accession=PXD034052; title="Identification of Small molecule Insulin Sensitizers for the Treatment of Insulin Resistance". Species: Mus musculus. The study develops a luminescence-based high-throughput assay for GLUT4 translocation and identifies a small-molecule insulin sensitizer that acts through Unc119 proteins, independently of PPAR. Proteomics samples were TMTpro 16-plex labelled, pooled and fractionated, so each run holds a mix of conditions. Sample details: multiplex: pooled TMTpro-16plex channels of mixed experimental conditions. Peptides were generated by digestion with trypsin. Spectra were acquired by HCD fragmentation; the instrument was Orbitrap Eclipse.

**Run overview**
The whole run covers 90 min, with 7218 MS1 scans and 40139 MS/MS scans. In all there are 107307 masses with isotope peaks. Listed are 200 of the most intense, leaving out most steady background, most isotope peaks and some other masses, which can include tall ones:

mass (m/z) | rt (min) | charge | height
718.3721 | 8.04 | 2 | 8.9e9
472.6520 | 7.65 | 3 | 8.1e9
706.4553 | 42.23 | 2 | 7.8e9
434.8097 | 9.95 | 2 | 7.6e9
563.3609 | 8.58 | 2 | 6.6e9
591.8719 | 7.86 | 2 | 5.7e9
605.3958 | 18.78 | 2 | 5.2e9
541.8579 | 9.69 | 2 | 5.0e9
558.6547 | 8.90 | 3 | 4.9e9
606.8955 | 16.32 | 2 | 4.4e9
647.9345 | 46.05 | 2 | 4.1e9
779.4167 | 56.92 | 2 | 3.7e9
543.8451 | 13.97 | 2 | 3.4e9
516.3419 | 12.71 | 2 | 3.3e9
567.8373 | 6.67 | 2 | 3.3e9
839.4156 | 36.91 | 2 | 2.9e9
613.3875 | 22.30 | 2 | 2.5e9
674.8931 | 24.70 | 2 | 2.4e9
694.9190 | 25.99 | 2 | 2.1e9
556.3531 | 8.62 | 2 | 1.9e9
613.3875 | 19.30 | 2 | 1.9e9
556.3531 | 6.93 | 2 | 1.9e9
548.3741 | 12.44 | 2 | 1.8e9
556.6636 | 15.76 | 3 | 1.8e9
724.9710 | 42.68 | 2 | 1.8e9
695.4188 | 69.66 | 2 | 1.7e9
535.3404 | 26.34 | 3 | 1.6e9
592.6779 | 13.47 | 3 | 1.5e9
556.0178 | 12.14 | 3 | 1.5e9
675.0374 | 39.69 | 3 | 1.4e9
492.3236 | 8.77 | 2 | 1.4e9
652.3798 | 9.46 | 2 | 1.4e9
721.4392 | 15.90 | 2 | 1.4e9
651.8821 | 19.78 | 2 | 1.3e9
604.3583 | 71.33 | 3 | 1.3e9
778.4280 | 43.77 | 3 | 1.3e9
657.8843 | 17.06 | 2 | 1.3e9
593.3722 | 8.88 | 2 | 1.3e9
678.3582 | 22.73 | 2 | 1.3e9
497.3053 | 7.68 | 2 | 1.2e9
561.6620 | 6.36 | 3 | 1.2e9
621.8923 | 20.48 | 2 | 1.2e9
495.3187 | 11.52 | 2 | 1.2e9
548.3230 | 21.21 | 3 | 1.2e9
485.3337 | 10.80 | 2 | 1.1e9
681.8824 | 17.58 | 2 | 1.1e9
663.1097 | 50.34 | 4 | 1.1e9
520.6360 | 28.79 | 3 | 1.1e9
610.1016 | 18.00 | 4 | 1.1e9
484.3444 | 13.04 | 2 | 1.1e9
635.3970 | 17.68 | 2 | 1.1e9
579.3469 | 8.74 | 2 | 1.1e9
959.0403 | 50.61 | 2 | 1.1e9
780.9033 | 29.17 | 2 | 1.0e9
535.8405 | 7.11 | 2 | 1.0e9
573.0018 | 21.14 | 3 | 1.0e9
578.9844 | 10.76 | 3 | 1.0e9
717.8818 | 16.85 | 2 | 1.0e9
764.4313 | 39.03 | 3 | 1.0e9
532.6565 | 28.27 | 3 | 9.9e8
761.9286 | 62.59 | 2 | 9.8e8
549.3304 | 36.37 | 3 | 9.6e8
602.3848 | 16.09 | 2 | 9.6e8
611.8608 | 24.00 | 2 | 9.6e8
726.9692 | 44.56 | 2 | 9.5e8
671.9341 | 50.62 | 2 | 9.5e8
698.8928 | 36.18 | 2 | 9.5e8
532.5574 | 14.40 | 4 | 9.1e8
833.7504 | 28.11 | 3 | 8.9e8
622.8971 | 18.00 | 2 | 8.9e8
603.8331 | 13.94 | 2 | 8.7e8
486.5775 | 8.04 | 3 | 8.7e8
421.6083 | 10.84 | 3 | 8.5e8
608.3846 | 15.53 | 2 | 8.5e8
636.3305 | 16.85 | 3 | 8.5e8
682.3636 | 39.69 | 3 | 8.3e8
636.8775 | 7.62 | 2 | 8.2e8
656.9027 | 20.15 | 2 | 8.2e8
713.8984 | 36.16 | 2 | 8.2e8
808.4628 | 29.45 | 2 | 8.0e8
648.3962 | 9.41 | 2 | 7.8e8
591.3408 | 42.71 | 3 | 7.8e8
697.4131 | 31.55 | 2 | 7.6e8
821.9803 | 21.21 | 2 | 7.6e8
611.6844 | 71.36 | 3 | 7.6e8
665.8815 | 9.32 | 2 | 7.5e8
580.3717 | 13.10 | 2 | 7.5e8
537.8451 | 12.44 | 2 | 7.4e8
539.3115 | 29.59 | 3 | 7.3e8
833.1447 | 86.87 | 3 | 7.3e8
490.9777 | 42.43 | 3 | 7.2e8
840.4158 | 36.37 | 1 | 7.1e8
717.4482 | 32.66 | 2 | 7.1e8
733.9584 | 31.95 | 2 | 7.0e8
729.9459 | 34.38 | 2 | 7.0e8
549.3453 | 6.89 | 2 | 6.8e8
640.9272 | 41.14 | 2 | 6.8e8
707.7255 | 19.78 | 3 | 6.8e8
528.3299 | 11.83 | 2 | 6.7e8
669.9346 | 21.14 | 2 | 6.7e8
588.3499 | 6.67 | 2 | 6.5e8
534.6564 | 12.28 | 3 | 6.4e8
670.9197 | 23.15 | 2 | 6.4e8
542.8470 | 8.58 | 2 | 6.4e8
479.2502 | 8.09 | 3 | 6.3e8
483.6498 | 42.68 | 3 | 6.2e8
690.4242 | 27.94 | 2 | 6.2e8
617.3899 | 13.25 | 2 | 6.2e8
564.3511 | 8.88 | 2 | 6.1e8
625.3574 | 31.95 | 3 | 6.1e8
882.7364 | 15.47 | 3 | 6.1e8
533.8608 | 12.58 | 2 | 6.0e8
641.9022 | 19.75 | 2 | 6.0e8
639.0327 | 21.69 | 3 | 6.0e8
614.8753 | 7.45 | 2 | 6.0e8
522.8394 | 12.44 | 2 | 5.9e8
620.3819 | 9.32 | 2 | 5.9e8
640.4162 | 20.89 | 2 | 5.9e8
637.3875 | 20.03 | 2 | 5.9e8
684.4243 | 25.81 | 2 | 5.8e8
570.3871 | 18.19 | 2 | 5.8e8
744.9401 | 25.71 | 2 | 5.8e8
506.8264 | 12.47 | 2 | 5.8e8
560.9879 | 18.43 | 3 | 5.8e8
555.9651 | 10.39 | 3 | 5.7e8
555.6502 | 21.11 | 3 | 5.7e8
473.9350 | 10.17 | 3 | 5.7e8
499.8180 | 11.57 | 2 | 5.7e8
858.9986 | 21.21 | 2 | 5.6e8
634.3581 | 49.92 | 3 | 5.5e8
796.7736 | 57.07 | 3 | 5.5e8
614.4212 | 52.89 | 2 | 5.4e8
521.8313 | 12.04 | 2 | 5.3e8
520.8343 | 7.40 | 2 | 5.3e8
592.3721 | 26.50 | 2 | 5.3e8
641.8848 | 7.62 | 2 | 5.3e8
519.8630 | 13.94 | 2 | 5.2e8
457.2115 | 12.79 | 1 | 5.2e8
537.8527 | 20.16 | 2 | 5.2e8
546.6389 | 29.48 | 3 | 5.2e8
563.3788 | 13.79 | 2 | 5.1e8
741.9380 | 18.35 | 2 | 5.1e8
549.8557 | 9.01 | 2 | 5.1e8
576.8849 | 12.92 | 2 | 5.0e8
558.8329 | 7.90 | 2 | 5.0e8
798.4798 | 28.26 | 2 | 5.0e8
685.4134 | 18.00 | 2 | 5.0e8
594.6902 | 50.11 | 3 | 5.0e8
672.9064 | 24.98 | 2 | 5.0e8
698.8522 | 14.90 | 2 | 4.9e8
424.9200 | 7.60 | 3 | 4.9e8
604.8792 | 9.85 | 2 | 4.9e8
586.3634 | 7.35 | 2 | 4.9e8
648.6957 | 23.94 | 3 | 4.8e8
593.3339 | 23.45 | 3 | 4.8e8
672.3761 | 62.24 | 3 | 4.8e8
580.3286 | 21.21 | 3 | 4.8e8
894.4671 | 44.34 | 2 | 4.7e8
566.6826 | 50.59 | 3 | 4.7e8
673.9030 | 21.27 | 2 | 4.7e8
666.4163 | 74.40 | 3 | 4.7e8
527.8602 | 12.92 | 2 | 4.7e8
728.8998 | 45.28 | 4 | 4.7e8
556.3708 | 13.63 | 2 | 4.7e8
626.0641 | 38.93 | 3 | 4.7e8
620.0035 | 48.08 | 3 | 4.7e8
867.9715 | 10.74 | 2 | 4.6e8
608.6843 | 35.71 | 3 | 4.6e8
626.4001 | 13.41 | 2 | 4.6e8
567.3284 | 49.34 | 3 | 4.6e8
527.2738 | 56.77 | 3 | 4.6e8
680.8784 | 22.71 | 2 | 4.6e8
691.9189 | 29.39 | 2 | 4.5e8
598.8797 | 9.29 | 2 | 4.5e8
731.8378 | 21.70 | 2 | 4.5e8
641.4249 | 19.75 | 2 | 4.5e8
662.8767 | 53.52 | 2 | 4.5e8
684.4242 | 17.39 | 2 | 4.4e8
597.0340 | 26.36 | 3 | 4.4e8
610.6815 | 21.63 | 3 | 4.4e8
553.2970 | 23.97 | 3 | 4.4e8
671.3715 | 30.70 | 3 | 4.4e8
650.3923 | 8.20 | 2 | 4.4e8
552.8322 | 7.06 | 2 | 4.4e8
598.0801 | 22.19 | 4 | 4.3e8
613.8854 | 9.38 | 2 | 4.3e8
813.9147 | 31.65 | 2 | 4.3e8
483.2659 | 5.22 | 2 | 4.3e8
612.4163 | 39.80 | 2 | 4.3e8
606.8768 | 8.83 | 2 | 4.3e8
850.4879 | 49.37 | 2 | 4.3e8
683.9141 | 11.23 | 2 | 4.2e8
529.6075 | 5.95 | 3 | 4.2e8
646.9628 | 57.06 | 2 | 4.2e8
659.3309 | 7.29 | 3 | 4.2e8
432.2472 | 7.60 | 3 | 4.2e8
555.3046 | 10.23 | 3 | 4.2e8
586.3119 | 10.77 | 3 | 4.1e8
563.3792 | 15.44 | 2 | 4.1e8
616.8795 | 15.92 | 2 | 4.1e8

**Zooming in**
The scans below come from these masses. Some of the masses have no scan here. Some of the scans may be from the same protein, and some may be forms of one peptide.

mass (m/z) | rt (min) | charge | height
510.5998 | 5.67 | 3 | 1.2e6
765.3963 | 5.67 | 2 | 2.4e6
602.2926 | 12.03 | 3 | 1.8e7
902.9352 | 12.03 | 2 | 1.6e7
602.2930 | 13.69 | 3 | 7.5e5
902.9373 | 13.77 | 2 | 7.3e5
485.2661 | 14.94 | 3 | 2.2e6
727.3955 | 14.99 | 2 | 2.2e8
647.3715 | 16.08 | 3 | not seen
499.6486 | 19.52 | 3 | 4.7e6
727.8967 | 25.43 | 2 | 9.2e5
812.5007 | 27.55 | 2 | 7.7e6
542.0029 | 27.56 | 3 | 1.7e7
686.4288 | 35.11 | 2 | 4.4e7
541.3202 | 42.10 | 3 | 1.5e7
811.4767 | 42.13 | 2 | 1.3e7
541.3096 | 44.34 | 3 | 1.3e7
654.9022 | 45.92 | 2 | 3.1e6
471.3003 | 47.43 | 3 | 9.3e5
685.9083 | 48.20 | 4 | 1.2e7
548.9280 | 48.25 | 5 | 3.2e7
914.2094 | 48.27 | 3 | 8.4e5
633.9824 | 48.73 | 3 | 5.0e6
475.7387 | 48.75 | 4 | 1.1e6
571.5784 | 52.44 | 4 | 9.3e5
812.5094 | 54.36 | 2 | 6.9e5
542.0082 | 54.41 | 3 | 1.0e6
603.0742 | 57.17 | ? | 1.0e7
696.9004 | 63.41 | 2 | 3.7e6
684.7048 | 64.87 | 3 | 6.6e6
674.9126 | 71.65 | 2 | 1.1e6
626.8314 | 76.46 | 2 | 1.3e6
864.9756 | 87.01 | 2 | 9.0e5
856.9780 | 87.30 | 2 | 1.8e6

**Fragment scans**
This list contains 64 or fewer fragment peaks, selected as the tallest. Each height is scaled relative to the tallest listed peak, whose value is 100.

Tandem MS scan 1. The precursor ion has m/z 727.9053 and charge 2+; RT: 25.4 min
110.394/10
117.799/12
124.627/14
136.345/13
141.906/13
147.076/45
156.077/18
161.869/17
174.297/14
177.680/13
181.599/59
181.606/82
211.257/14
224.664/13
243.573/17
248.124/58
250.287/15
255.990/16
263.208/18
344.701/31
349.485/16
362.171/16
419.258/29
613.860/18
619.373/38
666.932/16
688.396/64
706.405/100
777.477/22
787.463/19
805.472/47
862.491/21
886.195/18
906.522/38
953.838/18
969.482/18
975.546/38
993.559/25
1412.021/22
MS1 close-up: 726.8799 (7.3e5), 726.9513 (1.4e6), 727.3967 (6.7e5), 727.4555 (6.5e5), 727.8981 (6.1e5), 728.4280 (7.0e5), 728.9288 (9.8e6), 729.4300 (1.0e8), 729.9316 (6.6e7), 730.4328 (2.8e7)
Fragment matches: {"y1+": 147.076, "y2+": 248.124, "b1+": 419.258, "b3+": 619.373, "b4+": 706.405, "b5+": 805.472, "b6+": 906.522, "b7+": 993.559, "b4-H2O+": 688.396, "b5-H2O+": 787.463, "b7-H2O+": 975.546, "a5+": 777.477}
Peptide: (tmtpro)-NVTSVTSLTTQ
Confidence: secure

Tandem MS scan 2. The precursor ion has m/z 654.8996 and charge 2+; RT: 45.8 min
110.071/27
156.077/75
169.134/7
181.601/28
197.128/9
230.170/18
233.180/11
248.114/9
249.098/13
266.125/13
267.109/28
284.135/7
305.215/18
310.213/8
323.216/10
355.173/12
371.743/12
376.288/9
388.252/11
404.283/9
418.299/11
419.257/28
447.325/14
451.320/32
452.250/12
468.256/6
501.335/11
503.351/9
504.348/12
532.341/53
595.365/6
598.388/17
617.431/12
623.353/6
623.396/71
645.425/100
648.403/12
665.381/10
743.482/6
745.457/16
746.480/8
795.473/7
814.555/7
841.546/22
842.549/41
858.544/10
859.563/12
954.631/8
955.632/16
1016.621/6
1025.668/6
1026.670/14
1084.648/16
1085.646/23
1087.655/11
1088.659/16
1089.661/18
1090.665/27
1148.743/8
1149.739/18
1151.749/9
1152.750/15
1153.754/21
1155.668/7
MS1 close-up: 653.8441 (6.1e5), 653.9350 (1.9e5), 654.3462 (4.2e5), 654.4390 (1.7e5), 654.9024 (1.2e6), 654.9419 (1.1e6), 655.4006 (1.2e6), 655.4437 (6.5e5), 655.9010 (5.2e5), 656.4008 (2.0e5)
Fragment matches: {"y1+": 156.077, "y2+": 284.135, "y3+": 355.173, "y4+": 468.256, "b1+": 419.257, "b2+": 532.341, "b3+": 645.425, "b5+": 841.546, "b6+": 954.631, "b7+": 1025.668, "y2-H2O+": 266.125, "y2-NH3+": 267.109, "a2+": 504.348, "a3+": 617.431, "internal LPV": 310.213, "imm H": 110.071, "whole tag": 305.215}
Peptide: (tmtpro)-NLLPVLAQH
Confidence: secure

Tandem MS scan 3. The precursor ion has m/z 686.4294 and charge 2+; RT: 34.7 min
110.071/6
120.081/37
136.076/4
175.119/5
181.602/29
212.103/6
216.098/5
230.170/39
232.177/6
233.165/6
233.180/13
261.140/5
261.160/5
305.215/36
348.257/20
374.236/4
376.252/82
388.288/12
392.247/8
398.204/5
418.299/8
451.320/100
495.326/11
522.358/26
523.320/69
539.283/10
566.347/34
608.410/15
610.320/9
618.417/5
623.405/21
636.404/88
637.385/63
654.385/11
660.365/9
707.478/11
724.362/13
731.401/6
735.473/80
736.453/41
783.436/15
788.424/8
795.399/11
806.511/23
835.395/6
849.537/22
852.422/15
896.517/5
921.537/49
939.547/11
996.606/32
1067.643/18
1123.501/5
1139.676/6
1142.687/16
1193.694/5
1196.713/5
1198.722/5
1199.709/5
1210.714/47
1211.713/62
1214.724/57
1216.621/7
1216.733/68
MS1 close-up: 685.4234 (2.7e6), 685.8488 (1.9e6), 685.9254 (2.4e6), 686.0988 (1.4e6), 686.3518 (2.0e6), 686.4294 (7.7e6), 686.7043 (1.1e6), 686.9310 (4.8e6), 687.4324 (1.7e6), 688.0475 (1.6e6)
Fragment matches: {"y1+": 451.320, "y2+": 566.347, "y3+": 637.385, "y4+": 736.453, "y5+": 849.537, "y6+": 996.606, "b1+": 376.252, "b2+": 523.320, "b3+": 636.404, "b4+": 735.473, "b5+": 806.511, "b6+": 921.537, "a1+": 348.257, "a2+": 495.326, "a3+": 608.410, "a4+": 707.478, "internal FL-CO": 233.165, "internal FL": 261.160, "imm F": 120.081, "whole tag": 305.215}
Peptide: (tmtpro)-AFLVADK(tmtpro)
Confidence: secure

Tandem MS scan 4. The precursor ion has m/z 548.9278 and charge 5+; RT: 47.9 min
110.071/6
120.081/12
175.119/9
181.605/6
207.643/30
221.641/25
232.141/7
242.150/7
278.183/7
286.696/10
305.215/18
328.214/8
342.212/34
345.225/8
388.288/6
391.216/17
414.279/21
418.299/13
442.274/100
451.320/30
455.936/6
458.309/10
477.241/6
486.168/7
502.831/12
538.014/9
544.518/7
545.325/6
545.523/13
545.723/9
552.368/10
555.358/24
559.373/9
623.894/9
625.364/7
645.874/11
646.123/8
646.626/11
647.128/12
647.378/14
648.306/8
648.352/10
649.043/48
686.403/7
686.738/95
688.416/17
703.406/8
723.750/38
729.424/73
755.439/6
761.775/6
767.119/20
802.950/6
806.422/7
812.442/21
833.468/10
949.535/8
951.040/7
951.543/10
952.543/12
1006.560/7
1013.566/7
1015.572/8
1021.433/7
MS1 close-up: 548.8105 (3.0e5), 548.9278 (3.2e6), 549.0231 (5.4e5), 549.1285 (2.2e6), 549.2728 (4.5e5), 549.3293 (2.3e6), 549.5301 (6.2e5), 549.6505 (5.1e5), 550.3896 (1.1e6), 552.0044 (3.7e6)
Fragment matches: {"y1+": 175.119, "y2+": 232.141, "y3+": 345.225, "y4+": 458.309, "y6++": 502.831, "y7++": 559.373, "y8++": 623.894, "y9++": 688.416, "y11++": 802.950, "y13+++": 625.364, "y14+++": 649.043, "y15+++": 686.738, "y16+++": 729.424, "y17+++": 767.119, "b1+": 442.274, "b1++": 221.641, "b2+": 555.358, "b2++": 278.183, "b3++": 342.212, "b9+++": 455.936, "b11++": 812.442, "b14+++": 761.775, "a1+": 414.279, "p-H2O^5": 545.325, "p-NH3^5": 545.523, "internal LQ": 242.150, "imm H": 110.071, "whole tag": 305.215, "p-NH3^5 13C": 545.723}
Peptide: (tmtpro)-HLQLAIRNDEELNK(tmtpro)LLGR
Confidence: secure

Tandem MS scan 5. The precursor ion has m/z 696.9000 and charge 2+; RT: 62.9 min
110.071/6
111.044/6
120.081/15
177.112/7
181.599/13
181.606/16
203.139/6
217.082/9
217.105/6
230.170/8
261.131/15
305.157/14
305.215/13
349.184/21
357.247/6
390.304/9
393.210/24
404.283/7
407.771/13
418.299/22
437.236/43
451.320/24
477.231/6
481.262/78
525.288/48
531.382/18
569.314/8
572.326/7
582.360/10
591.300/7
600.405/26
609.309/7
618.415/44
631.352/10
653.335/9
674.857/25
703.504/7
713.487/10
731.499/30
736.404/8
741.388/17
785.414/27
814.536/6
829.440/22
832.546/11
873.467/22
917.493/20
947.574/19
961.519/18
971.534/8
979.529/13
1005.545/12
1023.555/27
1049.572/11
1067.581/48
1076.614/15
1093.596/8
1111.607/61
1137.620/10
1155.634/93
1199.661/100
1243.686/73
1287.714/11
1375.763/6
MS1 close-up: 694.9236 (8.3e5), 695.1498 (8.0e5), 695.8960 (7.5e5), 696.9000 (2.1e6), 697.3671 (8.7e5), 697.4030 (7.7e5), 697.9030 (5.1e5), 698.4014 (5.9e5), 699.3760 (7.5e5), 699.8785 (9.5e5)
Fragment matches: {"y2+": 203.139, "b1+": 418.299, "b2+": 531.382, "b3+": 618.415, "b4+": 731.499, "b5+": 832.546, "b6+": 947.574, "b7+": 1076.614, "b3-H2O+": 600.405, "b4-H2O+": 713.487, "b5-H2O+": 814.536, "b9-H2O+": 1243.686, "a1+": 390.304, "a4+": 703.504, "whole tag": 305.215}
Peptide: (tmtpro)-LISLTDENAL
Confidence: secure

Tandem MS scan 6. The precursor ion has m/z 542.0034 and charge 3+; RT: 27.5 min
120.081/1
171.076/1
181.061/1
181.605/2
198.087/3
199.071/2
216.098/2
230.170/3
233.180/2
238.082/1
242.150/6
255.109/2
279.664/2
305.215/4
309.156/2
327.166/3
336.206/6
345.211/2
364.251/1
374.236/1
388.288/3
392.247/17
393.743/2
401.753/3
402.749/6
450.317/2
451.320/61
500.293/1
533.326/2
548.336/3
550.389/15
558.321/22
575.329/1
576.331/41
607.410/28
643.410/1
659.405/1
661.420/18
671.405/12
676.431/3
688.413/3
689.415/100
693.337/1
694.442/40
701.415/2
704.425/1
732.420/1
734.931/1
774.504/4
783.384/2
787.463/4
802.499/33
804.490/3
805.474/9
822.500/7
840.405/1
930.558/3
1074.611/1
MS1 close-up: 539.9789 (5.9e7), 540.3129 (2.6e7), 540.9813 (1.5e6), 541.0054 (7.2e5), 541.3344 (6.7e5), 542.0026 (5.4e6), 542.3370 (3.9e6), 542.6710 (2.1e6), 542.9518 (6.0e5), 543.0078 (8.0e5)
Fragment matches: {"y1+": 451.320, "y2+": 550.389, "y3+": 607.410, "y4+": 694.442, "y5+": 822.500, "b1+": 392.247, "b3+": 576.331, "b4+": 689.415, "b5+": 802.499, "b6+": 930.558, "b8+": 1074.611, "y4-H2O+": 676.431, "y5-H2O+": 804.490, "y5-NH3+": 805.474, "y5-H2O++": 402.749, "b3-H2O+": 558.321, "b4-H2O+": 671.405, "a1+": 364.251, "a3+": 548.336, "a4+": 661.420, "a5+": 774.504, "internal QS-H2O": 198.087, "internal QS": 216.098, "internal LQ": 242.150, "whole tag": 305.215}
Peptide: (tmtpro)-SPSLLQSGVK(tmtpro)
Confidence: secure

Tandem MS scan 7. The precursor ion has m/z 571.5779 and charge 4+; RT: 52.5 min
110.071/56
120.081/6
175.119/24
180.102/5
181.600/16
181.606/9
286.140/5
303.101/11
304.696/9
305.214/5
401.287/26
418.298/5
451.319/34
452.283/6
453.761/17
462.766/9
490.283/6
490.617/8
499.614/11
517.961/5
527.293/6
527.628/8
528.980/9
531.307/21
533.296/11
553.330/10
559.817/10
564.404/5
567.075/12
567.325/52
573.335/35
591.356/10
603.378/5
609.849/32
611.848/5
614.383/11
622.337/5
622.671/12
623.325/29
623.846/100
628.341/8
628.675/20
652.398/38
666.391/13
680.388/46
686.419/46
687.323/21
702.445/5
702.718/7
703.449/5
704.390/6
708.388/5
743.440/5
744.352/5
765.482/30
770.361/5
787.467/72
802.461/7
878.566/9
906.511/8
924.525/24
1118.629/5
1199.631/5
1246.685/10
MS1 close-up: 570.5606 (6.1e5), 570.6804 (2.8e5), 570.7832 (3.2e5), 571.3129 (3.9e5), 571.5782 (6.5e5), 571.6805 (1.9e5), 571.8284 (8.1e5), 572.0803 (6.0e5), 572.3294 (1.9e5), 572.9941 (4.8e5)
Fragment matches: {"y1+": 175.119, "y3+": 401.287, "y5+": 573.335, "y6+": 686.419, "y7+": 787.467, "y8+": 924.525, "y8++": 462.766, "y11++": 611.848, "b1+": 452.283, "b2++": 304.696, "b7++": 531.307, "b8+": 1118.629, "b8++": 559.817, "b9+": 1246.685, "b9++": 623.846, "b10++": 680.388, "b11+++": 499.614, "b12+++": 533.296, "b15+++": 628.341, "y8-H2O+": 906.511, "y8-H2O++": 453.761, "b2-NH3+": 591.356, "p-H2O++++": 567.075, "p-NH3++++": 567.325, "internal LGD": 286.140, "imm H": 110.071, "imm F": 120.081, "whole tag": 305.214}
Peptide: (tmtpro)-FRPVAADGQLHTLGDLLR
Confidence: secure

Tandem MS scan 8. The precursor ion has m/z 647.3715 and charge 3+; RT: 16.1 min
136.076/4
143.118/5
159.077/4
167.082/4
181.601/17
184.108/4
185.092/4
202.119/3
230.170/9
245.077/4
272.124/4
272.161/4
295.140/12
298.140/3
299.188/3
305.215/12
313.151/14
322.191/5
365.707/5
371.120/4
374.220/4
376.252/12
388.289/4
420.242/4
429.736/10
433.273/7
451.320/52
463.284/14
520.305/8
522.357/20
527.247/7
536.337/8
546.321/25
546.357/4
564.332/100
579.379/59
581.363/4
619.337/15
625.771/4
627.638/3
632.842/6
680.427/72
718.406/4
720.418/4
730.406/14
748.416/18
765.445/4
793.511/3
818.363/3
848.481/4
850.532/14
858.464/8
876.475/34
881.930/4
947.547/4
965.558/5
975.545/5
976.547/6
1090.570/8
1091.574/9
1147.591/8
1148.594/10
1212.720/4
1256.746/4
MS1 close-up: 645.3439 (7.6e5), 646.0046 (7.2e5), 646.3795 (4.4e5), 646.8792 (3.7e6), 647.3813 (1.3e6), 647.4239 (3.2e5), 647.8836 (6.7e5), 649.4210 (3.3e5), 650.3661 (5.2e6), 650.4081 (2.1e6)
Fragment matches: {"y1+": 451.320, "y2+": 522.357, "y3+": 579.379, "y4+": 680.427, "y5+": 793.511, "y6+": 850.532, "y7+": 965.558, "b1+": 376.252, "b2+": 463.284, "b3+": 564.332, "b5+": 748.416, "b6+": 876.475, "b7+": 975.545, "b8+": 1090.570, "b9+": 1147.591, "y7-H2O+": 947.547, "b3-H2O+": 546.321, "b5-H2O+": 730.406, "b6-H2O+": 858.464, "a3+": 536.337, "a5+": 720.418, "a6+": 848.481, "internal TG": 159.077, "internal PS-H2O": 167.082, "internal PS": 185.092, "internal VN(deam)G": 272.124, "internal GIT": 272.161, "internal PSQ-H2O": 295.140, "internal PSQ": 313.151, "internal PSQVN(deam)": 527.247, "whole tag": 305.215, "b7+ 13C": 976.547, "b8+ 13C": 1091.574, "b9+ 13C": 1148.594}
Peptide: (tmtpro)-ASTPSQVN(deam)GITGAK(tmtpro)
Confidence: secure

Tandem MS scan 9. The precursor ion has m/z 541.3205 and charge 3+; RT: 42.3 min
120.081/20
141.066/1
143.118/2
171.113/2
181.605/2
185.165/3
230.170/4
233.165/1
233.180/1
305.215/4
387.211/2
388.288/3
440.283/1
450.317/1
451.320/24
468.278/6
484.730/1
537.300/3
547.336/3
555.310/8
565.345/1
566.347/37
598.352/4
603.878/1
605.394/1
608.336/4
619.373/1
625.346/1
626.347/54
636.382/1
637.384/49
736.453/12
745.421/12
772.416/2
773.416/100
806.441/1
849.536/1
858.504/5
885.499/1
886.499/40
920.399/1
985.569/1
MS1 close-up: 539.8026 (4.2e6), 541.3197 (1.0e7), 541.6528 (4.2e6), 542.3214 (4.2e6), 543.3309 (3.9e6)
Against scan 3, this peptide measures about 250.10 Da heavier. The peaks in common include that scan's y1+, y2+, y3+, y4+ and y5+. Moved by the same mass: scan 3's b1+ to 626.347 (b3+ here), b2+ to 773.416 (b4+ here), b3+ to 886.499 (b5+ here), b4+ to 985.569 (b6+ here).
Fragment matches: {"y1+": 451.320, "y2+": 566.347, "y3+": 637.384, "y4+": 736.453, "y5+": 849.536, "b1+": 468.278, "b2+": 555.310, "b3+": 626.347, "b4+": 773.416, "b5+": 886.499, "b6+": 985.569, "y3-H2O+": 619.373, "b2-H2O+": 537.300, "b3-H2O+": 608.336, "a1+": 440.283, "a3+": 598.352, "a4+": 745.421, "a5+": 858.504, "internal VA-CO": 143.118, "internal VA": 171.113, "imm F": 120.081, "whole tag": 305.215}
Peptide: (tmtpro)-YSAFLVADK(tmtpro)
Confidence: secure

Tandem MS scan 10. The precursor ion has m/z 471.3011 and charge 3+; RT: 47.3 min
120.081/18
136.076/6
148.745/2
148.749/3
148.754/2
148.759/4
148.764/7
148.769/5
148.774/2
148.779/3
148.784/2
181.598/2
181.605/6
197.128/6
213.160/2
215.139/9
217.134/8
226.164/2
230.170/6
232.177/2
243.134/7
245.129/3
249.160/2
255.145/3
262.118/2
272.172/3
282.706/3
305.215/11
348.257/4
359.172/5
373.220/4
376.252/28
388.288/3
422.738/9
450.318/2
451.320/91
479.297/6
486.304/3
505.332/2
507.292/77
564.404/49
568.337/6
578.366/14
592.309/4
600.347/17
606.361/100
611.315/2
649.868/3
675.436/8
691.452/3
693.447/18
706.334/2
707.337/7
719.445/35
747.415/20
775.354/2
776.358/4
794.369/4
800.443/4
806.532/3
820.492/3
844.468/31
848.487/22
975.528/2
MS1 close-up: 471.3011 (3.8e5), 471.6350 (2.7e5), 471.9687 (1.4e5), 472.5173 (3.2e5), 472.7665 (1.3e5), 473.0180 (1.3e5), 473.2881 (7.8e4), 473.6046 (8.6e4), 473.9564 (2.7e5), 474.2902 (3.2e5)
Fragment matches: {"y1+": 451.320, "y1++": 226.164, "y2+": 564.404, "y2++": 282.706, "y3+": 693.447, "y4+": 806.532, "b1+": 376.252, "b2+": 507.292, "b3+": 606.361, "b4+": 719.445, "b5+": 848.487, "y3-H2O+": 675.436, "a1+": 348.257, "a2+": 479.297, "a3+": 578.366, "a4+": 691.452, "a5+": 820.492, "internal VL": 213.160, "internal LE-CO": 215.139, "internal LE": 243.134, "whole tag": 305.215}
Peptide: (tmtpro)-AMVLELK(tmtpro)
Confidence: secure

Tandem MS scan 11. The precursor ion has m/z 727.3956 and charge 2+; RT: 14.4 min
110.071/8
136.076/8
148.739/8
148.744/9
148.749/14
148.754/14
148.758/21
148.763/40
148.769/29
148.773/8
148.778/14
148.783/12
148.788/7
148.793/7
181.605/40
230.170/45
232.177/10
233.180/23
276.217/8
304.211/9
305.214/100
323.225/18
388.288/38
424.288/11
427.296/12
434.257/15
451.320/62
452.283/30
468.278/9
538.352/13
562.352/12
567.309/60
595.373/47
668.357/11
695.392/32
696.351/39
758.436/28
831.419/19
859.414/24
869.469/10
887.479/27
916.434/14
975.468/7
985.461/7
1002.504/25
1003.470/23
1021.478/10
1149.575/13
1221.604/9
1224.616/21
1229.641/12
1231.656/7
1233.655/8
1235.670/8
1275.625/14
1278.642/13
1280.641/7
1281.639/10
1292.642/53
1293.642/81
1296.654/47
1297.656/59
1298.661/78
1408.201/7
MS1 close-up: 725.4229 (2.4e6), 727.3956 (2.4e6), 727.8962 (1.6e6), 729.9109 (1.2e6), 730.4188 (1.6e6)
Fragment matches: {"y1+": 451.320, "y2+": 538.352, "y3+": 595.373, "y4+": 758.436, "y5+": 887.479, "y6+": 1002.504, "b1+": 452.283, "b2+": 567.309, "b3+": 696.351, "b4+": 859.414, "b5+": 916.434, "b6+": 1003.470, "y5-H2O+": 869.469, "b6-H2O+": 985.461, "a1+": 424.288, "a3+": 668.357, "a4+": 831.419, "a6+": 975.468, "imm Y": 136.076, "whole tag": 305.214}
Peptide: (tmtpro)-FDEYGSK(tmtpro)
Confidence: secure

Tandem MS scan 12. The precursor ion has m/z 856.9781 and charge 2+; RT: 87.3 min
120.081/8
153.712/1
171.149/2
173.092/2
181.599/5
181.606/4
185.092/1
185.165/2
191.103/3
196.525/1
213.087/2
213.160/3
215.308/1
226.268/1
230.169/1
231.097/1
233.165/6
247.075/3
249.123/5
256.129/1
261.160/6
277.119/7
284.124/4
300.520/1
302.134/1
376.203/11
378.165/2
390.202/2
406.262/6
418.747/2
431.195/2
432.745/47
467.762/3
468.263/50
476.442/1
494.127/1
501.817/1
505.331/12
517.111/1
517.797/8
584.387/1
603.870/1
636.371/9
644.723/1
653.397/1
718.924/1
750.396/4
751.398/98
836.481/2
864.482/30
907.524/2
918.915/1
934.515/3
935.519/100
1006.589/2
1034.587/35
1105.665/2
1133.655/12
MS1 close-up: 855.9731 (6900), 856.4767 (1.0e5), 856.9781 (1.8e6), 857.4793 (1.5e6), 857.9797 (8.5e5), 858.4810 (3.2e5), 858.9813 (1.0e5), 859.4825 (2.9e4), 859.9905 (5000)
Fragment matches: {"y2+": 191.103, "b1+": 406.262, "b2+": 505.331, "b3+": 636.371, "b4+": 751.398, "b5+": 864.482, "b6+": 935.519, "b7+": 1034.587, "b8+": 1133.655, "y2-H2O+": 173.092, "y3-H2O+": 302.134, "a6+": 907.524, "a7+": 1006.589, "a8+": 1105.665, "internal VL-CO": 185.165, "internal ET-H2O": 213.087, "internal VL": 213.160, "internal ET": 231.097, "internal LF-CO": 233.165, "internal MD": 247.075, "internal FE-CO": 249.123, "internal LF": 261.160, "internal FE": 277.119, "internal FET": 378.165, "internal LFE": 390.202, "internal MDLA": 431.195, "imm F": 120.081}
Peptide: (tmtpro)-TVMDLAVVLFETA
Confidence: secure

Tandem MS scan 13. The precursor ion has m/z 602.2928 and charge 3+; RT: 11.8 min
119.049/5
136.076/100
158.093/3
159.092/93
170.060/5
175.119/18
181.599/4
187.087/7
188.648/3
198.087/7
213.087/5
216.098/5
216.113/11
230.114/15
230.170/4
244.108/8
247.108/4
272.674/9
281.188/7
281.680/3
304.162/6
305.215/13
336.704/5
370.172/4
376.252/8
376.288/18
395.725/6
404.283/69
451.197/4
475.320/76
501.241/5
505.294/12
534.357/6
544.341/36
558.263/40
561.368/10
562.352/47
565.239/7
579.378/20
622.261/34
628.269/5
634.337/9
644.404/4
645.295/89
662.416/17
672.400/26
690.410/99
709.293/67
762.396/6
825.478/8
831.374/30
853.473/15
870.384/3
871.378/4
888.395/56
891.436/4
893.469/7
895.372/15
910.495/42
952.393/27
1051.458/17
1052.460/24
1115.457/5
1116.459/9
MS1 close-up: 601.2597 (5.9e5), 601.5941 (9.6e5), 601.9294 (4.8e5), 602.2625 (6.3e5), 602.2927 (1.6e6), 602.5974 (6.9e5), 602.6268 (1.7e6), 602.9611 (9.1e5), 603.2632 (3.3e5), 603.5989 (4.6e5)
Fragment matches: {"y1+": 175.119, "y2+": 304.162, "y3+": 451.197, "y4+": 565.239, "y5+": 622.261, "y6+": 709.293, "y7+": 895.372, "y8+": 952.393, "y9+": 1115.457, "b1+": 404.283, "b2+": 475.320, "b3+": 562.352, "b4+": 690.410, "b5+": 853.473, "b6+": 910.495, "y1-NH3+": 158.093, "y4-CH4SO+": 501.241, "y5-CH4SO+": 558.263, "y6-CH4SO+": 645.295, "y7-CH4SO+": 831.374, "y8-CH4SO+": 888.395, "y9-CH4SO+": 1051.458, "b3-H2O+": 544.341, "b4-H2O+": 672.400, "b6-NH3+": 893.469, "a1+": 376.288, "a3+": 534.357, "a4+": 662.416, "a5+": 825.478, "internal SQ-H2O": 198.087, "internal SQ": 216.098, "internal GW-CO": 216.113, "internal GW": 244.108, "imm Y": 136.076, "imm W": 159.092, "whole tag": 305.215}
Peptide: (tmtpro)-VASQYGWSGNM(ox)ER
Confidence: secure

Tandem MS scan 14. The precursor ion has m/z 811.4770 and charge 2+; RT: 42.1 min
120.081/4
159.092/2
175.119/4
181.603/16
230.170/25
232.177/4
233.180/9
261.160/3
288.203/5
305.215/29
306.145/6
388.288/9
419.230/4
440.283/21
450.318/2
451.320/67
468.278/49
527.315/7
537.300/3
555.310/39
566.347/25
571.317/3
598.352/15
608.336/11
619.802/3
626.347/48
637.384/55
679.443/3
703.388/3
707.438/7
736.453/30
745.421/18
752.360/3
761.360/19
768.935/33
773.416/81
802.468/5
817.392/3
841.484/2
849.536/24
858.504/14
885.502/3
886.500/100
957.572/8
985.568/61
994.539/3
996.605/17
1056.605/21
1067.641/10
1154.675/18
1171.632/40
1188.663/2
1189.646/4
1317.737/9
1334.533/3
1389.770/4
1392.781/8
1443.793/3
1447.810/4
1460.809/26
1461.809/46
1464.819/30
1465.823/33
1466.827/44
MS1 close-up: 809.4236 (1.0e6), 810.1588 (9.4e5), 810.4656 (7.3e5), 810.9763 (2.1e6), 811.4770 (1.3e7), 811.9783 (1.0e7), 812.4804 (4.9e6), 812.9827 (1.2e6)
The same neutral mass as scan 9, in a different charge state and at about the same time. The peaks in common include scan 9's b4+, b5+, b6+, y1+, y2+, y3+, y4+ and y5+.
Fragment matches: {"y1+": 451.320, "y2+": 566.347, "y3+": 637.384, "y4+": 736.453, "y5+": 849.536, "y6+": 996.605, "y7+": 1067.641, "y8+": 1154.675, "b1+": 468.278, "b2+": 555.310, "b3+": 626.347, "b4+": 773.416, "b5+": 886.500, "b6+": 985.568, "b7+": 1056.605, "b8+": 1171.632, "b2-H2O+": 537.300, "b3-H2O+": 608.336, "a1+": 440.283, "a2+": 527.315, "a3+": 598.352, "a4+": 745.421, "a5+": 858.504, "a6+": 957.572, "p-H2O++": 802.468, "internal FL": 261.160, "internal SAF": 306.145, "internal SAFL": 419.230, "imm F": 120.081, "whole tag": 305.215}
Peptide: (tmtpro)-YSAFLVADK(tmtpro)
Confidence: secure

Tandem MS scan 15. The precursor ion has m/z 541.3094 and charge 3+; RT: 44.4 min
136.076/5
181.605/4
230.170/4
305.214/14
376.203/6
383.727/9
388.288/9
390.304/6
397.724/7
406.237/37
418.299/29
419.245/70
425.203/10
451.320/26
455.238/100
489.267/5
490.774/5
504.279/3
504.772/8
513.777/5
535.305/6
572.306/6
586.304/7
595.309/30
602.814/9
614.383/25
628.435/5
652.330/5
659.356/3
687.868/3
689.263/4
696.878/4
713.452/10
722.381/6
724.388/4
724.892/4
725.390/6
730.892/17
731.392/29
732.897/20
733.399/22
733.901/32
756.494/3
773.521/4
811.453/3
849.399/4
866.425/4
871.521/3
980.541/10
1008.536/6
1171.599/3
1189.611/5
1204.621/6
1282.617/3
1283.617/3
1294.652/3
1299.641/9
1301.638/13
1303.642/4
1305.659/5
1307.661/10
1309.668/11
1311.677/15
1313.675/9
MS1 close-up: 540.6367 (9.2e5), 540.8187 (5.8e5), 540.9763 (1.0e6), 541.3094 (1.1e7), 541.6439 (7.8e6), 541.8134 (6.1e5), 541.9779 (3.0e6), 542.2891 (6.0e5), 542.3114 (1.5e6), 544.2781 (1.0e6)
Fragment matches: {"y1+": 451.320, "y2+": 614.383, "y3+": 713.452, "b6+": 1008.536, "b7+": 1171.599, "a6+": 980.541, "imm Y": 136.076, "whole tag": 305.214}
Peptide: (tmtpro)-TM(ox)QDIVYK(tmtpro)
Confidence: probable

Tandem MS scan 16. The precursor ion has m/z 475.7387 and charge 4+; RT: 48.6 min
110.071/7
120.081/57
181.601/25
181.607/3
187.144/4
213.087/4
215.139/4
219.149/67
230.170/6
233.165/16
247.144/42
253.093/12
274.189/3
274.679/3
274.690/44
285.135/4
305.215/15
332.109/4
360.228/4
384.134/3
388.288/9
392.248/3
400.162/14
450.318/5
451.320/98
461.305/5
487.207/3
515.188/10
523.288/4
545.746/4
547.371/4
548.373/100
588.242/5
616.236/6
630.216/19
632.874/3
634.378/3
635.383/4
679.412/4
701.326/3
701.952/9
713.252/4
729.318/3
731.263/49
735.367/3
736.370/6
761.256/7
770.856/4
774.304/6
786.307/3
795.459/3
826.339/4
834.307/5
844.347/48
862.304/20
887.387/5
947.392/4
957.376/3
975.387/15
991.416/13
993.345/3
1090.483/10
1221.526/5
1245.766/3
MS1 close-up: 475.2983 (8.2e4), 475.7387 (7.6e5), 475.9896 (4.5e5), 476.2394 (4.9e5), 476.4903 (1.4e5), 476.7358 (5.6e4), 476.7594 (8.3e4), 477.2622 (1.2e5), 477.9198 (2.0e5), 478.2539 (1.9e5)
Fragment matches: {"y1+": 451.320, "y2+": 548.373, "y2++": 274.690, "y3+": 679.412, "y10++": 770.856, "b2+": 247.144, "b3+": 360.228, "b9+": 1090.483, "b9++": 545.746, "b10+": 1221.526, "a2+": 219.149, "internal IT-CO": 187.144, "internal IT": 215.139, "internal HD": 253.093, "internal FH": 285.135, "internal TDD": 332.109, "internal HDM": 384.134, "internal DFH": 400.162, "internal DDFH": 515.188, "imm H": 110.071, "imm F": 120.081, "whole tag": 305.215}
Peptide: VFITDDFHDMMPK(tmtpro)
Confidence: secure

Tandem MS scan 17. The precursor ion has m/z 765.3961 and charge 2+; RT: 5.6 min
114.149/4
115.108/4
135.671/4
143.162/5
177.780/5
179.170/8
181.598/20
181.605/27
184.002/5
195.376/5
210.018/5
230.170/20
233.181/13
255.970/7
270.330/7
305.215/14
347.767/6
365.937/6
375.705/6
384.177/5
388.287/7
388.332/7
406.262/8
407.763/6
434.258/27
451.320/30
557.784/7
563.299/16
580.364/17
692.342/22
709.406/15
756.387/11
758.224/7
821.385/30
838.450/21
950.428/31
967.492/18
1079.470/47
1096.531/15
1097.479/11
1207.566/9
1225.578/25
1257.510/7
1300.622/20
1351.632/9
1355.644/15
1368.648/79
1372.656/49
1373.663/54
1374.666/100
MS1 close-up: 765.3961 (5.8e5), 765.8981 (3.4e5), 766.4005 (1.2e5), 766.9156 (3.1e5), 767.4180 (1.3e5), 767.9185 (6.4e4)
Fragment matches: {"y1+": 451.320, "y2+": 580.364, "y3+": 709.406, "y4+": 838.450, "y5+": 967.492, "y6+": 1096.531, "b1+": 434.258, "b2+": 563.299, "b3+": 692.342, "b4+": 821.385, "b5+": 950.428, "b6+": 1079.470, "a1+": 406.262, "p-H2O++": 756.387, "whole tag": 305.215}
Peptide: (tmtpro)-EEEEEEK(tmtpro)
Confidence: secure

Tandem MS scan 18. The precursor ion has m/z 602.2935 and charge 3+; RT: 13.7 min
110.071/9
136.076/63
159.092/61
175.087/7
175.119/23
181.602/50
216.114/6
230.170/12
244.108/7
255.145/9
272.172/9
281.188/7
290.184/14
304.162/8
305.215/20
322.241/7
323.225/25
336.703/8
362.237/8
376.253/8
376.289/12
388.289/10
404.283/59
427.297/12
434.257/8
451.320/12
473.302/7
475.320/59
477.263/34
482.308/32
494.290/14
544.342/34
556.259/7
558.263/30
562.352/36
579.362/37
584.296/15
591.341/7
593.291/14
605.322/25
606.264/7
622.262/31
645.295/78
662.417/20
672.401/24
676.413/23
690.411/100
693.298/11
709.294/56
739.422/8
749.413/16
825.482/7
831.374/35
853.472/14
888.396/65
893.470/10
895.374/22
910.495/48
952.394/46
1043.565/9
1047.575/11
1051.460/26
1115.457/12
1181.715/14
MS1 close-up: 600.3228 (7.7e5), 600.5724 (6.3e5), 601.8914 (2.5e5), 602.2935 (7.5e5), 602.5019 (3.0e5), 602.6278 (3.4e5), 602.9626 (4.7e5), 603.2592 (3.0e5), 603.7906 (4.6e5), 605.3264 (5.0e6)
The same precursor as scan 13, but 2 min later. Recurring here: that scan's b6+, y1+, y2+, y5+, y6+, y7+, y8+ and y9+.
Fragment matches: {"y1+": 175.119, "y2+": 304.162, "y5+": 622.262, "y6+": 709.294, "y7+": 895.374, "y8+": 952.394, "y9+": 1115.457, "b1+": 404.283, "b2+": 475.320, "b3+": 562.352, "b4+": 690.411, "b5+": 853.472, "b6+": 910.495, "y5-CH4SO+": 558.263, "y6-CH4SO+": 645.295, "y7-CH4SO+": 831.374, "y8-CH4SO+": 888.396, "y9-CH4SO+": 1051.460, "b3-H2O+": 544.342, "b4-H2O+": 672.401, "b6-NH3+": 893.470, "a1+": 376.289, "a4+": 662.417, "a5+": 825.482, "internal GW-CO": 216.114, "internal GW": 244.108, "imm Y": 136.076, "imm W": 159.092, "whole tag": 305.215}
Peptide: (tmtpro)-VASQYGWSGNM(ox)ER
Confidence: secure

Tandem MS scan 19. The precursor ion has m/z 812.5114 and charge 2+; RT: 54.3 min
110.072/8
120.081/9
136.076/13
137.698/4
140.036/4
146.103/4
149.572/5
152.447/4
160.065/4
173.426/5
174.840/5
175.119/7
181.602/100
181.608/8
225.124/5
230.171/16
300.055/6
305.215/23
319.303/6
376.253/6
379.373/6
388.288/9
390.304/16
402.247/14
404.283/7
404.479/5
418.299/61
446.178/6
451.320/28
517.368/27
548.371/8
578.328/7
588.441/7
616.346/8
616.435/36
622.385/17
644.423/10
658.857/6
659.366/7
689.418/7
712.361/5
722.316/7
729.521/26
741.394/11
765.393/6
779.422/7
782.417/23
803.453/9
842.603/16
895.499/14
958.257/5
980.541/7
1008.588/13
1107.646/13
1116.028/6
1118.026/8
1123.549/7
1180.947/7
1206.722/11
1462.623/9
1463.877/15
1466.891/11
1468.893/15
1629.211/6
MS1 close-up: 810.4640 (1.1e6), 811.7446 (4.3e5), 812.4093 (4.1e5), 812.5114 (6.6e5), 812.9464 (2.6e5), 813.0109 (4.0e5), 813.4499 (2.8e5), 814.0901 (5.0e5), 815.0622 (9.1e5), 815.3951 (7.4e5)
Fragment matches: {"y1+": 451.320, "y3+": 622.385, "y4+": 782.417, "y5+": 895.499, "y6+": 1008.588, "y7+": 1107.646, "y8+": 1206.722, "b1+": 418.299, "b2+": 517.368, "b3+": 616.435, "b4+": 729.521, "b5+": 842.603, "y4-NH3+": 765.393, "a1+": 390.304, "a3+": 588.441, "whole tag": 305.215}
Peptide: (tmtpro)-IVVILC(cam)GNK(tmtpro)
Confidence: secure

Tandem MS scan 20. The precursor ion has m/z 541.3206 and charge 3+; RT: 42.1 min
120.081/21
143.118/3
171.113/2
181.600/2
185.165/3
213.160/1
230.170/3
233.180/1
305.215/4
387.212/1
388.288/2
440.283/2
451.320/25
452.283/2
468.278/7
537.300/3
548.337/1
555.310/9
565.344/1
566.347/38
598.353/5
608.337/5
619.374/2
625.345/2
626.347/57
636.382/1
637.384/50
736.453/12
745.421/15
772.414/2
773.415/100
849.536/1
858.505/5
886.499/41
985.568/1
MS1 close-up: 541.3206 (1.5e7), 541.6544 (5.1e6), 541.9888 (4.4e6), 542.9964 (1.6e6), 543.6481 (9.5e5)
The same precursor as scan 9 and at about the same time. Shared peaks include scan 9's b4+, b5+, b6+, y1+, y2+, y3+, y4+ and y5+.
Fragment matches: {"y1+": 451.320, "y2+": 566.347, "y3+": 637.384, "y4+": 736.453, "y5+": 849.536, "b1+": 468.278, "b2+": 555.310, "b3+": 626.347, "b4+": 773.415, "b5+": 886.499, "b6+": 985.568, "y2-H2O+": 548.337, "y3-H2O+": 619.374, "b2-H2O+": 537.300, "b3-H2O+": 608.337, "a1+": 440.283, "a3+": 598.353, "a4+": 745.421, "a5+": 858.505, "internal VA-CO": 143.118, "internal VA": 171.113, "internal LV-CO": 185.165, "internal LV": 213.160, "imm F": 120.081, "whole tag": 305.215}
Peptide: (tmtpro)-YSAFLVADK(tmtpro)
Confidence: secure

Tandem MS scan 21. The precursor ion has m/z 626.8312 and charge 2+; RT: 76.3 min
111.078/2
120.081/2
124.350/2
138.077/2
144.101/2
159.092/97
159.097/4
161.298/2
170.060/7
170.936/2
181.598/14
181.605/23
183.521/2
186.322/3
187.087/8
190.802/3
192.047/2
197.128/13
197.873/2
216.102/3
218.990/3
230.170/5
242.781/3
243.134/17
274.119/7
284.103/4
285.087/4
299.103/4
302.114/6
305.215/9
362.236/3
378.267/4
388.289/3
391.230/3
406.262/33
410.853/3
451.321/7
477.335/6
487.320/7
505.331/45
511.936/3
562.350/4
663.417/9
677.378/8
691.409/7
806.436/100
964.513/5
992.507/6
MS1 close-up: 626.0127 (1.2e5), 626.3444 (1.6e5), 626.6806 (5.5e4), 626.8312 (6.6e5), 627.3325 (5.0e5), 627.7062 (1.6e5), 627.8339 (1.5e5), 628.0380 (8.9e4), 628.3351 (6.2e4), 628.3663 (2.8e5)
Fragment matches: {"b1+": 406.262, "b2+": 505.331, "b3+": 691.409, "b4+": 806.436, "b5+": 992.507, "y2-H2O+": 243.134, "b2-H2O+": 487.320, "a1+": 378.267, "a2+": 477.335, "a3+": 663.417, "internal WD-CO": 274.119, "internal WD": 302.114, "imm W": 159.092, "whole tag": 305.215}
Peptide: (tmtpro)-TVWDWEL
Confidence: probable

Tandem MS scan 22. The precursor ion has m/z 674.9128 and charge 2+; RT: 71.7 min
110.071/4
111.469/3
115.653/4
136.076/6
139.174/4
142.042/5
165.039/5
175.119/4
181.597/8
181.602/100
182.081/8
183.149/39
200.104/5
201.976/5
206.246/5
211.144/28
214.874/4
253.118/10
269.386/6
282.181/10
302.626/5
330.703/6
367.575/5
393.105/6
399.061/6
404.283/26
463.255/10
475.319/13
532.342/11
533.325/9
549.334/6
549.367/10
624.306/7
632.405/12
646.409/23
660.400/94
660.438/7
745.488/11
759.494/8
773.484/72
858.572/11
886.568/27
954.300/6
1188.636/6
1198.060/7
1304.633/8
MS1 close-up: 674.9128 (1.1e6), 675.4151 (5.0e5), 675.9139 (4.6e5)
Fragment matches: {"y1+": 182.081, "y2+": 253.118, "y4+": 463.255, "b1+": 404.283, "b2+": 475.319, "b3+": 532.342, "b4+": 660.400, "b5+": 773.484, "b6+": 886.568, "a4+": 632.405, "a5+": 745.488, "a6+": 858.572, "internal LP-CO": 183.149, "internal LP": 211.144, "internal PLA": 282.181, "imm Y": 136.076}
Peptide: (tmtpro)-VAGQLLPLAY
Confidence: secure

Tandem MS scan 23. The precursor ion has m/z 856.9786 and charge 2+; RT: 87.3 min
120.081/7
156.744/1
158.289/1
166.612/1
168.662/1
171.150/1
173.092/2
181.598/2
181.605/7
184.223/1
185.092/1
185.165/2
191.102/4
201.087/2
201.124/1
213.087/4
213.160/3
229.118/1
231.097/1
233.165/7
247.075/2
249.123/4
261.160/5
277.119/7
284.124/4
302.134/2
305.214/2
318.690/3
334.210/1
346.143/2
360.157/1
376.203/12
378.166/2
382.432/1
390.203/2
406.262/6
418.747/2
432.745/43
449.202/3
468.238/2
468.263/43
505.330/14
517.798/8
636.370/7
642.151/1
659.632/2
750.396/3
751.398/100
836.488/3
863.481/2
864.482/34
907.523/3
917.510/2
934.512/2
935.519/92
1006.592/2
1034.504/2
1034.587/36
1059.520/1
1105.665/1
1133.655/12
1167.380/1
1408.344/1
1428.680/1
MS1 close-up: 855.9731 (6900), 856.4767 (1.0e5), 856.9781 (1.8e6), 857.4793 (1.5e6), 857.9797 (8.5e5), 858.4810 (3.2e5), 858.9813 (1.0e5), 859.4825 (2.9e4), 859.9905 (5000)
The same precursor as scan 12 and at about the same time. The peaks in common include that scan's b2+, b3+, b4+, b5+, b6+, b7+, b8+ and y2+.
Fragment matches: {"y2+": 191.102, "b1+": 406.262, "b2+": 505.330, "b3+": 636.370, "b4+": 751.398, "b5+": 864.482, "b6+": 935.519, "b7+": 1034.587, "b8+": 1133.655, "y2-H2O+": 173.092, "y3-H2O+": 302.134, "y4-H2O+": 449.202, "b6-H2O+": 917.510, "a5+": 836.488, "a6+": 907.523, "a7+": 1006.592, "a8+": 1105.665, "internal VL-CO": 185.165, "internal DL-CO": 201.124, "internal ET-H2O": 213.087, "internal VL": 213.160, "internal DL": 229.118, "internal ET": 231.097, "internal LF-CO": 233.165, "internal MD": 247.075, "internal FE-CO": 249.123, "internal LF": 261.160, "internal FE": 277.119, "internal VMD": 346.143, "internal MDL": 360.157, "internal FET": 378.166, "internal LFE": 390.203, "imm F": 120.081, "whole tag": 305.214}
Peptide: (tmtpro)-TVMDLAVVLFETA
Confidence: secure

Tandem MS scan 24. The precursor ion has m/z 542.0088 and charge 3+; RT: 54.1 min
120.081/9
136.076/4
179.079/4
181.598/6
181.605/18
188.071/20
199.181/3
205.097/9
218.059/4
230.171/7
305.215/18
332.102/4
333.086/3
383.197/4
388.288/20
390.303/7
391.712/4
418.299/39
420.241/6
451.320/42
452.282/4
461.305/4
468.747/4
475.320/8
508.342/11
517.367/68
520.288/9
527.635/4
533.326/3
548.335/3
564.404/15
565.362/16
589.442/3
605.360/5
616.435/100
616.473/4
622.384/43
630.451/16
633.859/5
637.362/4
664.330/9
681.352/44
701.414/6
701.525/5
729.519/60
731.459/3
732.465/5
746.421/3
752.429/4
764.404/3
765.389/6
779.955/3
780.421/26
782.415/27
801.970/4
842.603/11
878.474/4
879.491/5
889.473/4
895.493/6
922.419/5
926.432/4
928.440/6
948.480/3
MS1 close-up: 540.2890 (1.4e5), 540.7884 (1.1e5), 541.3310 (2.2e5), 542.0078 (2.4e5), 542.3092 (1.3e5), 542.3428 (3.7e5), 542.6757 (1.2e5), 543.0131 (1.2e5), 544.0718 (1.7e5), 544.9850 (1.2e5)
Same neutral mass as scan 19, in a different charge state and at about the same time. The peaks in common include scan 19's b2+, b3+, b4+, b5+, y1+, y3+, y4+ and y5+.
Fragment matches: {"y1+": 451.320, "y2+": 565.362, "y3+": 622.384, "y4+": 782.415, "y4++": 391.712, "y5+": 895.493, "b1+": 418.299, "b2+": 517.367, "b3+": 616.435, "b4+": 729.519, "b5+": 842.603, "y2-NH3+": 548.335, "y3-NH3+": 605.360, "y4-H2O+": 764.404, "y4-NH3+": 765.389, "y4-NH3++": 383.197, "y5-NH3+": 878.474, "a1+": 390.303, "a4+": 701.525, "internal C(cam)G": 218.059, "internal C(cam)GN": 332.102, "whole tag": 305.215}
Peptide: (tmtpro)-IVVILC(cam)GNK(tmtpro)
Confidence: secure

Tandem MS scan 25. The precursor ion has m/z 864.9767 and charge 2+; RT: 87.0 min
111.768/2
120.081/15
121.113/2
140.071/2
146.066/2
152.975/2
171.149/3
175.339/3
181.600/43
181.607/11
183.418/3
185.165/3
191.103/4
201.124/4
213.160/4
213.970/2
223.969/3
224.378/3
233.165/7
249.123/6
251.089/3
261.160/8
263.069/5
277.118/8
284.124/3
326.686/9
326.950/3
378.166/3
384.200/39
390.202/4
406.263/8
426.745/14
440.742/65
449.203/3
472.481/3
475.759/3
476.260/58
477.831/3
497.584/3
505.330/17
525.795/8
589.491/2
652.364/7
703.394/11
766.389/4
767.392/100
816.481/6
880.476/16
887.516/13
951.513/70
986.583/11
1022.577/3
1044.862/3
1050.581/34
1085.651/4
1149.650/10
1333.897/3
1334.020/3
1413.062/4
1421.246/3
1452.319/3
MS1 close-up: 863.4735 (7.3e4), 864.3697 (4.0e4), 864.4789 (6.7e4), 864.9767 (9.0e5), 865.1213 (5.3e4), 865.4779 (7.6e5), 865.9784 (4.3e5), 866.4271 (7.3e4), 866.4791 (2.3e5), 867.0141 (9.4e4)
Relative to scan 23, this peptide measures about 16.00 Da heavier. Recurring here: that scan's b1+, b2+ and y2+. Moved by the same mass: that scan's b3+ to 652.364, b4+ to 767.392, b5+ to 880.476, b6+ to 951.513, b7+ to 1050.581.
Fragment matches: {"y2+": 191.103, "b1+": 406.263, "b2+": 505.330, "b3+": 652.364, "b4+": 767.392, "b5+": 880.476, "b6+": 951.513, "b7+": 1050.581, "b8+": 1149.650, "y4-H2O+": 449.203, "b4-CH4SO+": 703.394, "b5-CH4SO+": 816.481, "b6-CH4SO+": 887.516, "b7-CH4SO+": 986.583, "b8-CH4SO+": 1085.651, "internal VL-CO": 185.165, "internal VL": 213.160, "internal LF-CO": 233.165, "internal FE-CO": 249.123, "internal LF": 261.160, "internal M(ox)D": 263.069, "internal FE": 277.118, "internal FET": 378.166, "internal LFE": 390.202, "imm F": 120.081}
Peptide: (tmtpro)-TVM(ox)DLAVVLFETA
Confidence: secure

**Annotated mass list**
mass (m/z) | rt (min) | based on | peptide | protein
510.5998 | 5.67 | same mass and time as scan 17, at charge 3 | (tmtpro)-EEEEEEK(tmtpro) | Hsp90b1 (or a close relative)
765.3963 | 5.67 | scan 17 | (tmtpro)-EEEEEEK(tmtpro) | Hsp90b1 (or a close relative)
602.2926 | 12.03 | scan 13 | (tmtpro)-VASQYGWSGNM(ox)ER | Hsp90b1
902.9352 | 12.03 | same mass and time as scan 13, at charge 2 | (tmtpro)-VASQYGWSGNM(ox)ER | Hsp90b1
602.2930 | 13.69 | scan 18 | (tmtpro)-VASQYGWSGNM(ox)ER | Hsp90b1
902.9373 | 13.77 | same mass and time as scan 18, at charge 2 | (tmtpro)-VASQYGWSGNM(ox)ER | Hsp90b1
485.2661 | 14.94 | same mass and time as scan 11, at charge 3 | (tmtpro)-FDEYGSK(tmtpro) | Hsp90b1
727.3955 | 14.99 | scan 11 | (tmtpro)-FDEYGSK(tmtpro) | Hsp90b1
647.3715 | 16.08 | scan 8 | (tmtpro)-ASTPSQVN(deam)GITGAK(tmtpro) | Mybbp1a
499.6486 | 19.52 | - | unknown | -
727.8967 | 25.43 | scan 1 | (tmtpro)-NVTSVTSLTTQ | Mybbp1a
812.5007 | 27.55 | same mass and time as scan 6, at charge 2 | (tmtpro)-SPSLLQSGVK(tmtpro) | Mybbp1a
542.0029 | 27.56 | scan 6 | (tmtpro)-SPSLLQSGVK(tmtpro) | Mybbp1a
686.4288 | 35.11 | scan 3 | (tmtpro)-AFLVADK(tmtpro) | Hsp90b1
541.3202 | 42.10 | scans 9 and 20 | (tmtpro)-YSAFLVADK(tmtpro) | Hsp90b1
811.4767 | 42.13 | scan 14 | (tmtpro)-YSAFLVADK(tmtpro) | Hsp90b1
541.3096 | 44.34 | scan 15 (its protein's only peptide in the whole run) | (tmtpro)-TM(ox)QDIVYK(tmtpro) | PcgF3 (rests on one peptide)
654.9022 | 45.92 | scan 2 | (tmtpro)-NLLPVLAQH | Mybbp1a
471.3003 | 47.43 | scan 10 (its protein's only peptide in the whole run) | (tmtpro)-AMVLELK(tmtpro) | Nub1 (rests on one peptide)
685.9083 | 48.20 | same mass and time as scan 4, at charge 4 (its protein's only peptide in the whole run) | (tmtpro)-HLQLAIRNDEELNK(tmtpro)LLGR | H2ac4 (or a close relative) (rests on one peptide)
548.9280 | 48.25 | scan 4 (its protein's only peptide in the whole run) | (tmtpro)-HLQLAIRNDEELNK(tmtpro)LLGR | H2ac4 (or a close relative) (rests on one peptide)
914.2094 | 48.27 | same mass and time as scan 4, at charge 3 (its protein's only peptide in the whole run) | (tmtpro)-HLQLAIRNDEELNK(tmtpro)LLGR | H2ac4 (or a close relative) (rests on one peptide)
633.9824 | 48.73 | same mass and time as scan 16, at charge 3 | VFITDDFHDMMPK(tmtpro) | Hsp90b1
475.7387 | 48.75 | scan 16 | VFITDDFHDMMPK(tmtpro) | Hsp90b1
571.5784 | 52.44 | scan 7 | (tmtpro)-FRPVAADGQLHTLGDLLR | Atg5
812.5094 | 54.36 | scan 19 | (tmtpro)-IVVILC(cam)GNK(tmtpro) | Rab4b
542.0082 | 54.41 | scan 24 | (tmtpro)-IVVILC(cam)GNK(tmtpro) | Rab4b
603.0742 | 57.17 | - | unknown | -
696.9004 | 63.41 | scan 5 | (tmtpro)-LISLTDENAL | Hsp90b1
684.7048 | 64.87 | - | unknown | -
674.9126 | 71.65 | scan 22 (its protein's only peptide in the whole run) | (tmtpro)-VAGQLLPLAY | Hpf1 (rests on one peptide)
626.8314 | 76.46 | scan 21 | (tmtpro)-TVWDWEL | Hsp90b1
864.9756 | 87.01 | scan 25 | (tmtpro)-TVM(ox)DLAVVLFETA | Hsp90b1
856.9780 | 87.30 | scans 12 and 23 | (tmtpro)-TVMDLAVVLFETA | Hsp90b1

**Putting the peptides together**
- Scans 1, 2, 6 and 8: 4 peptides of Myb-binding protein 1A (Mybbp1a, Q7TPV4). These scans cover residues 556-566, 1006-1014, 1230-1243 and 1323-1332 of its 1344 residues.
- Scans 3, 5, 9, 11, 12, 13, 14, 16, 17, 18, 20, 21, 23 and 25: 9 peptides of Endoplasmin (Hsp90b1, P08113). These scans cover residues 117-126, 200-208, 313-319, 329-335, 398-404, 416-428, 648-660 and 709-721 of its 802 residues. 1 of the peptides could also come from a close relative.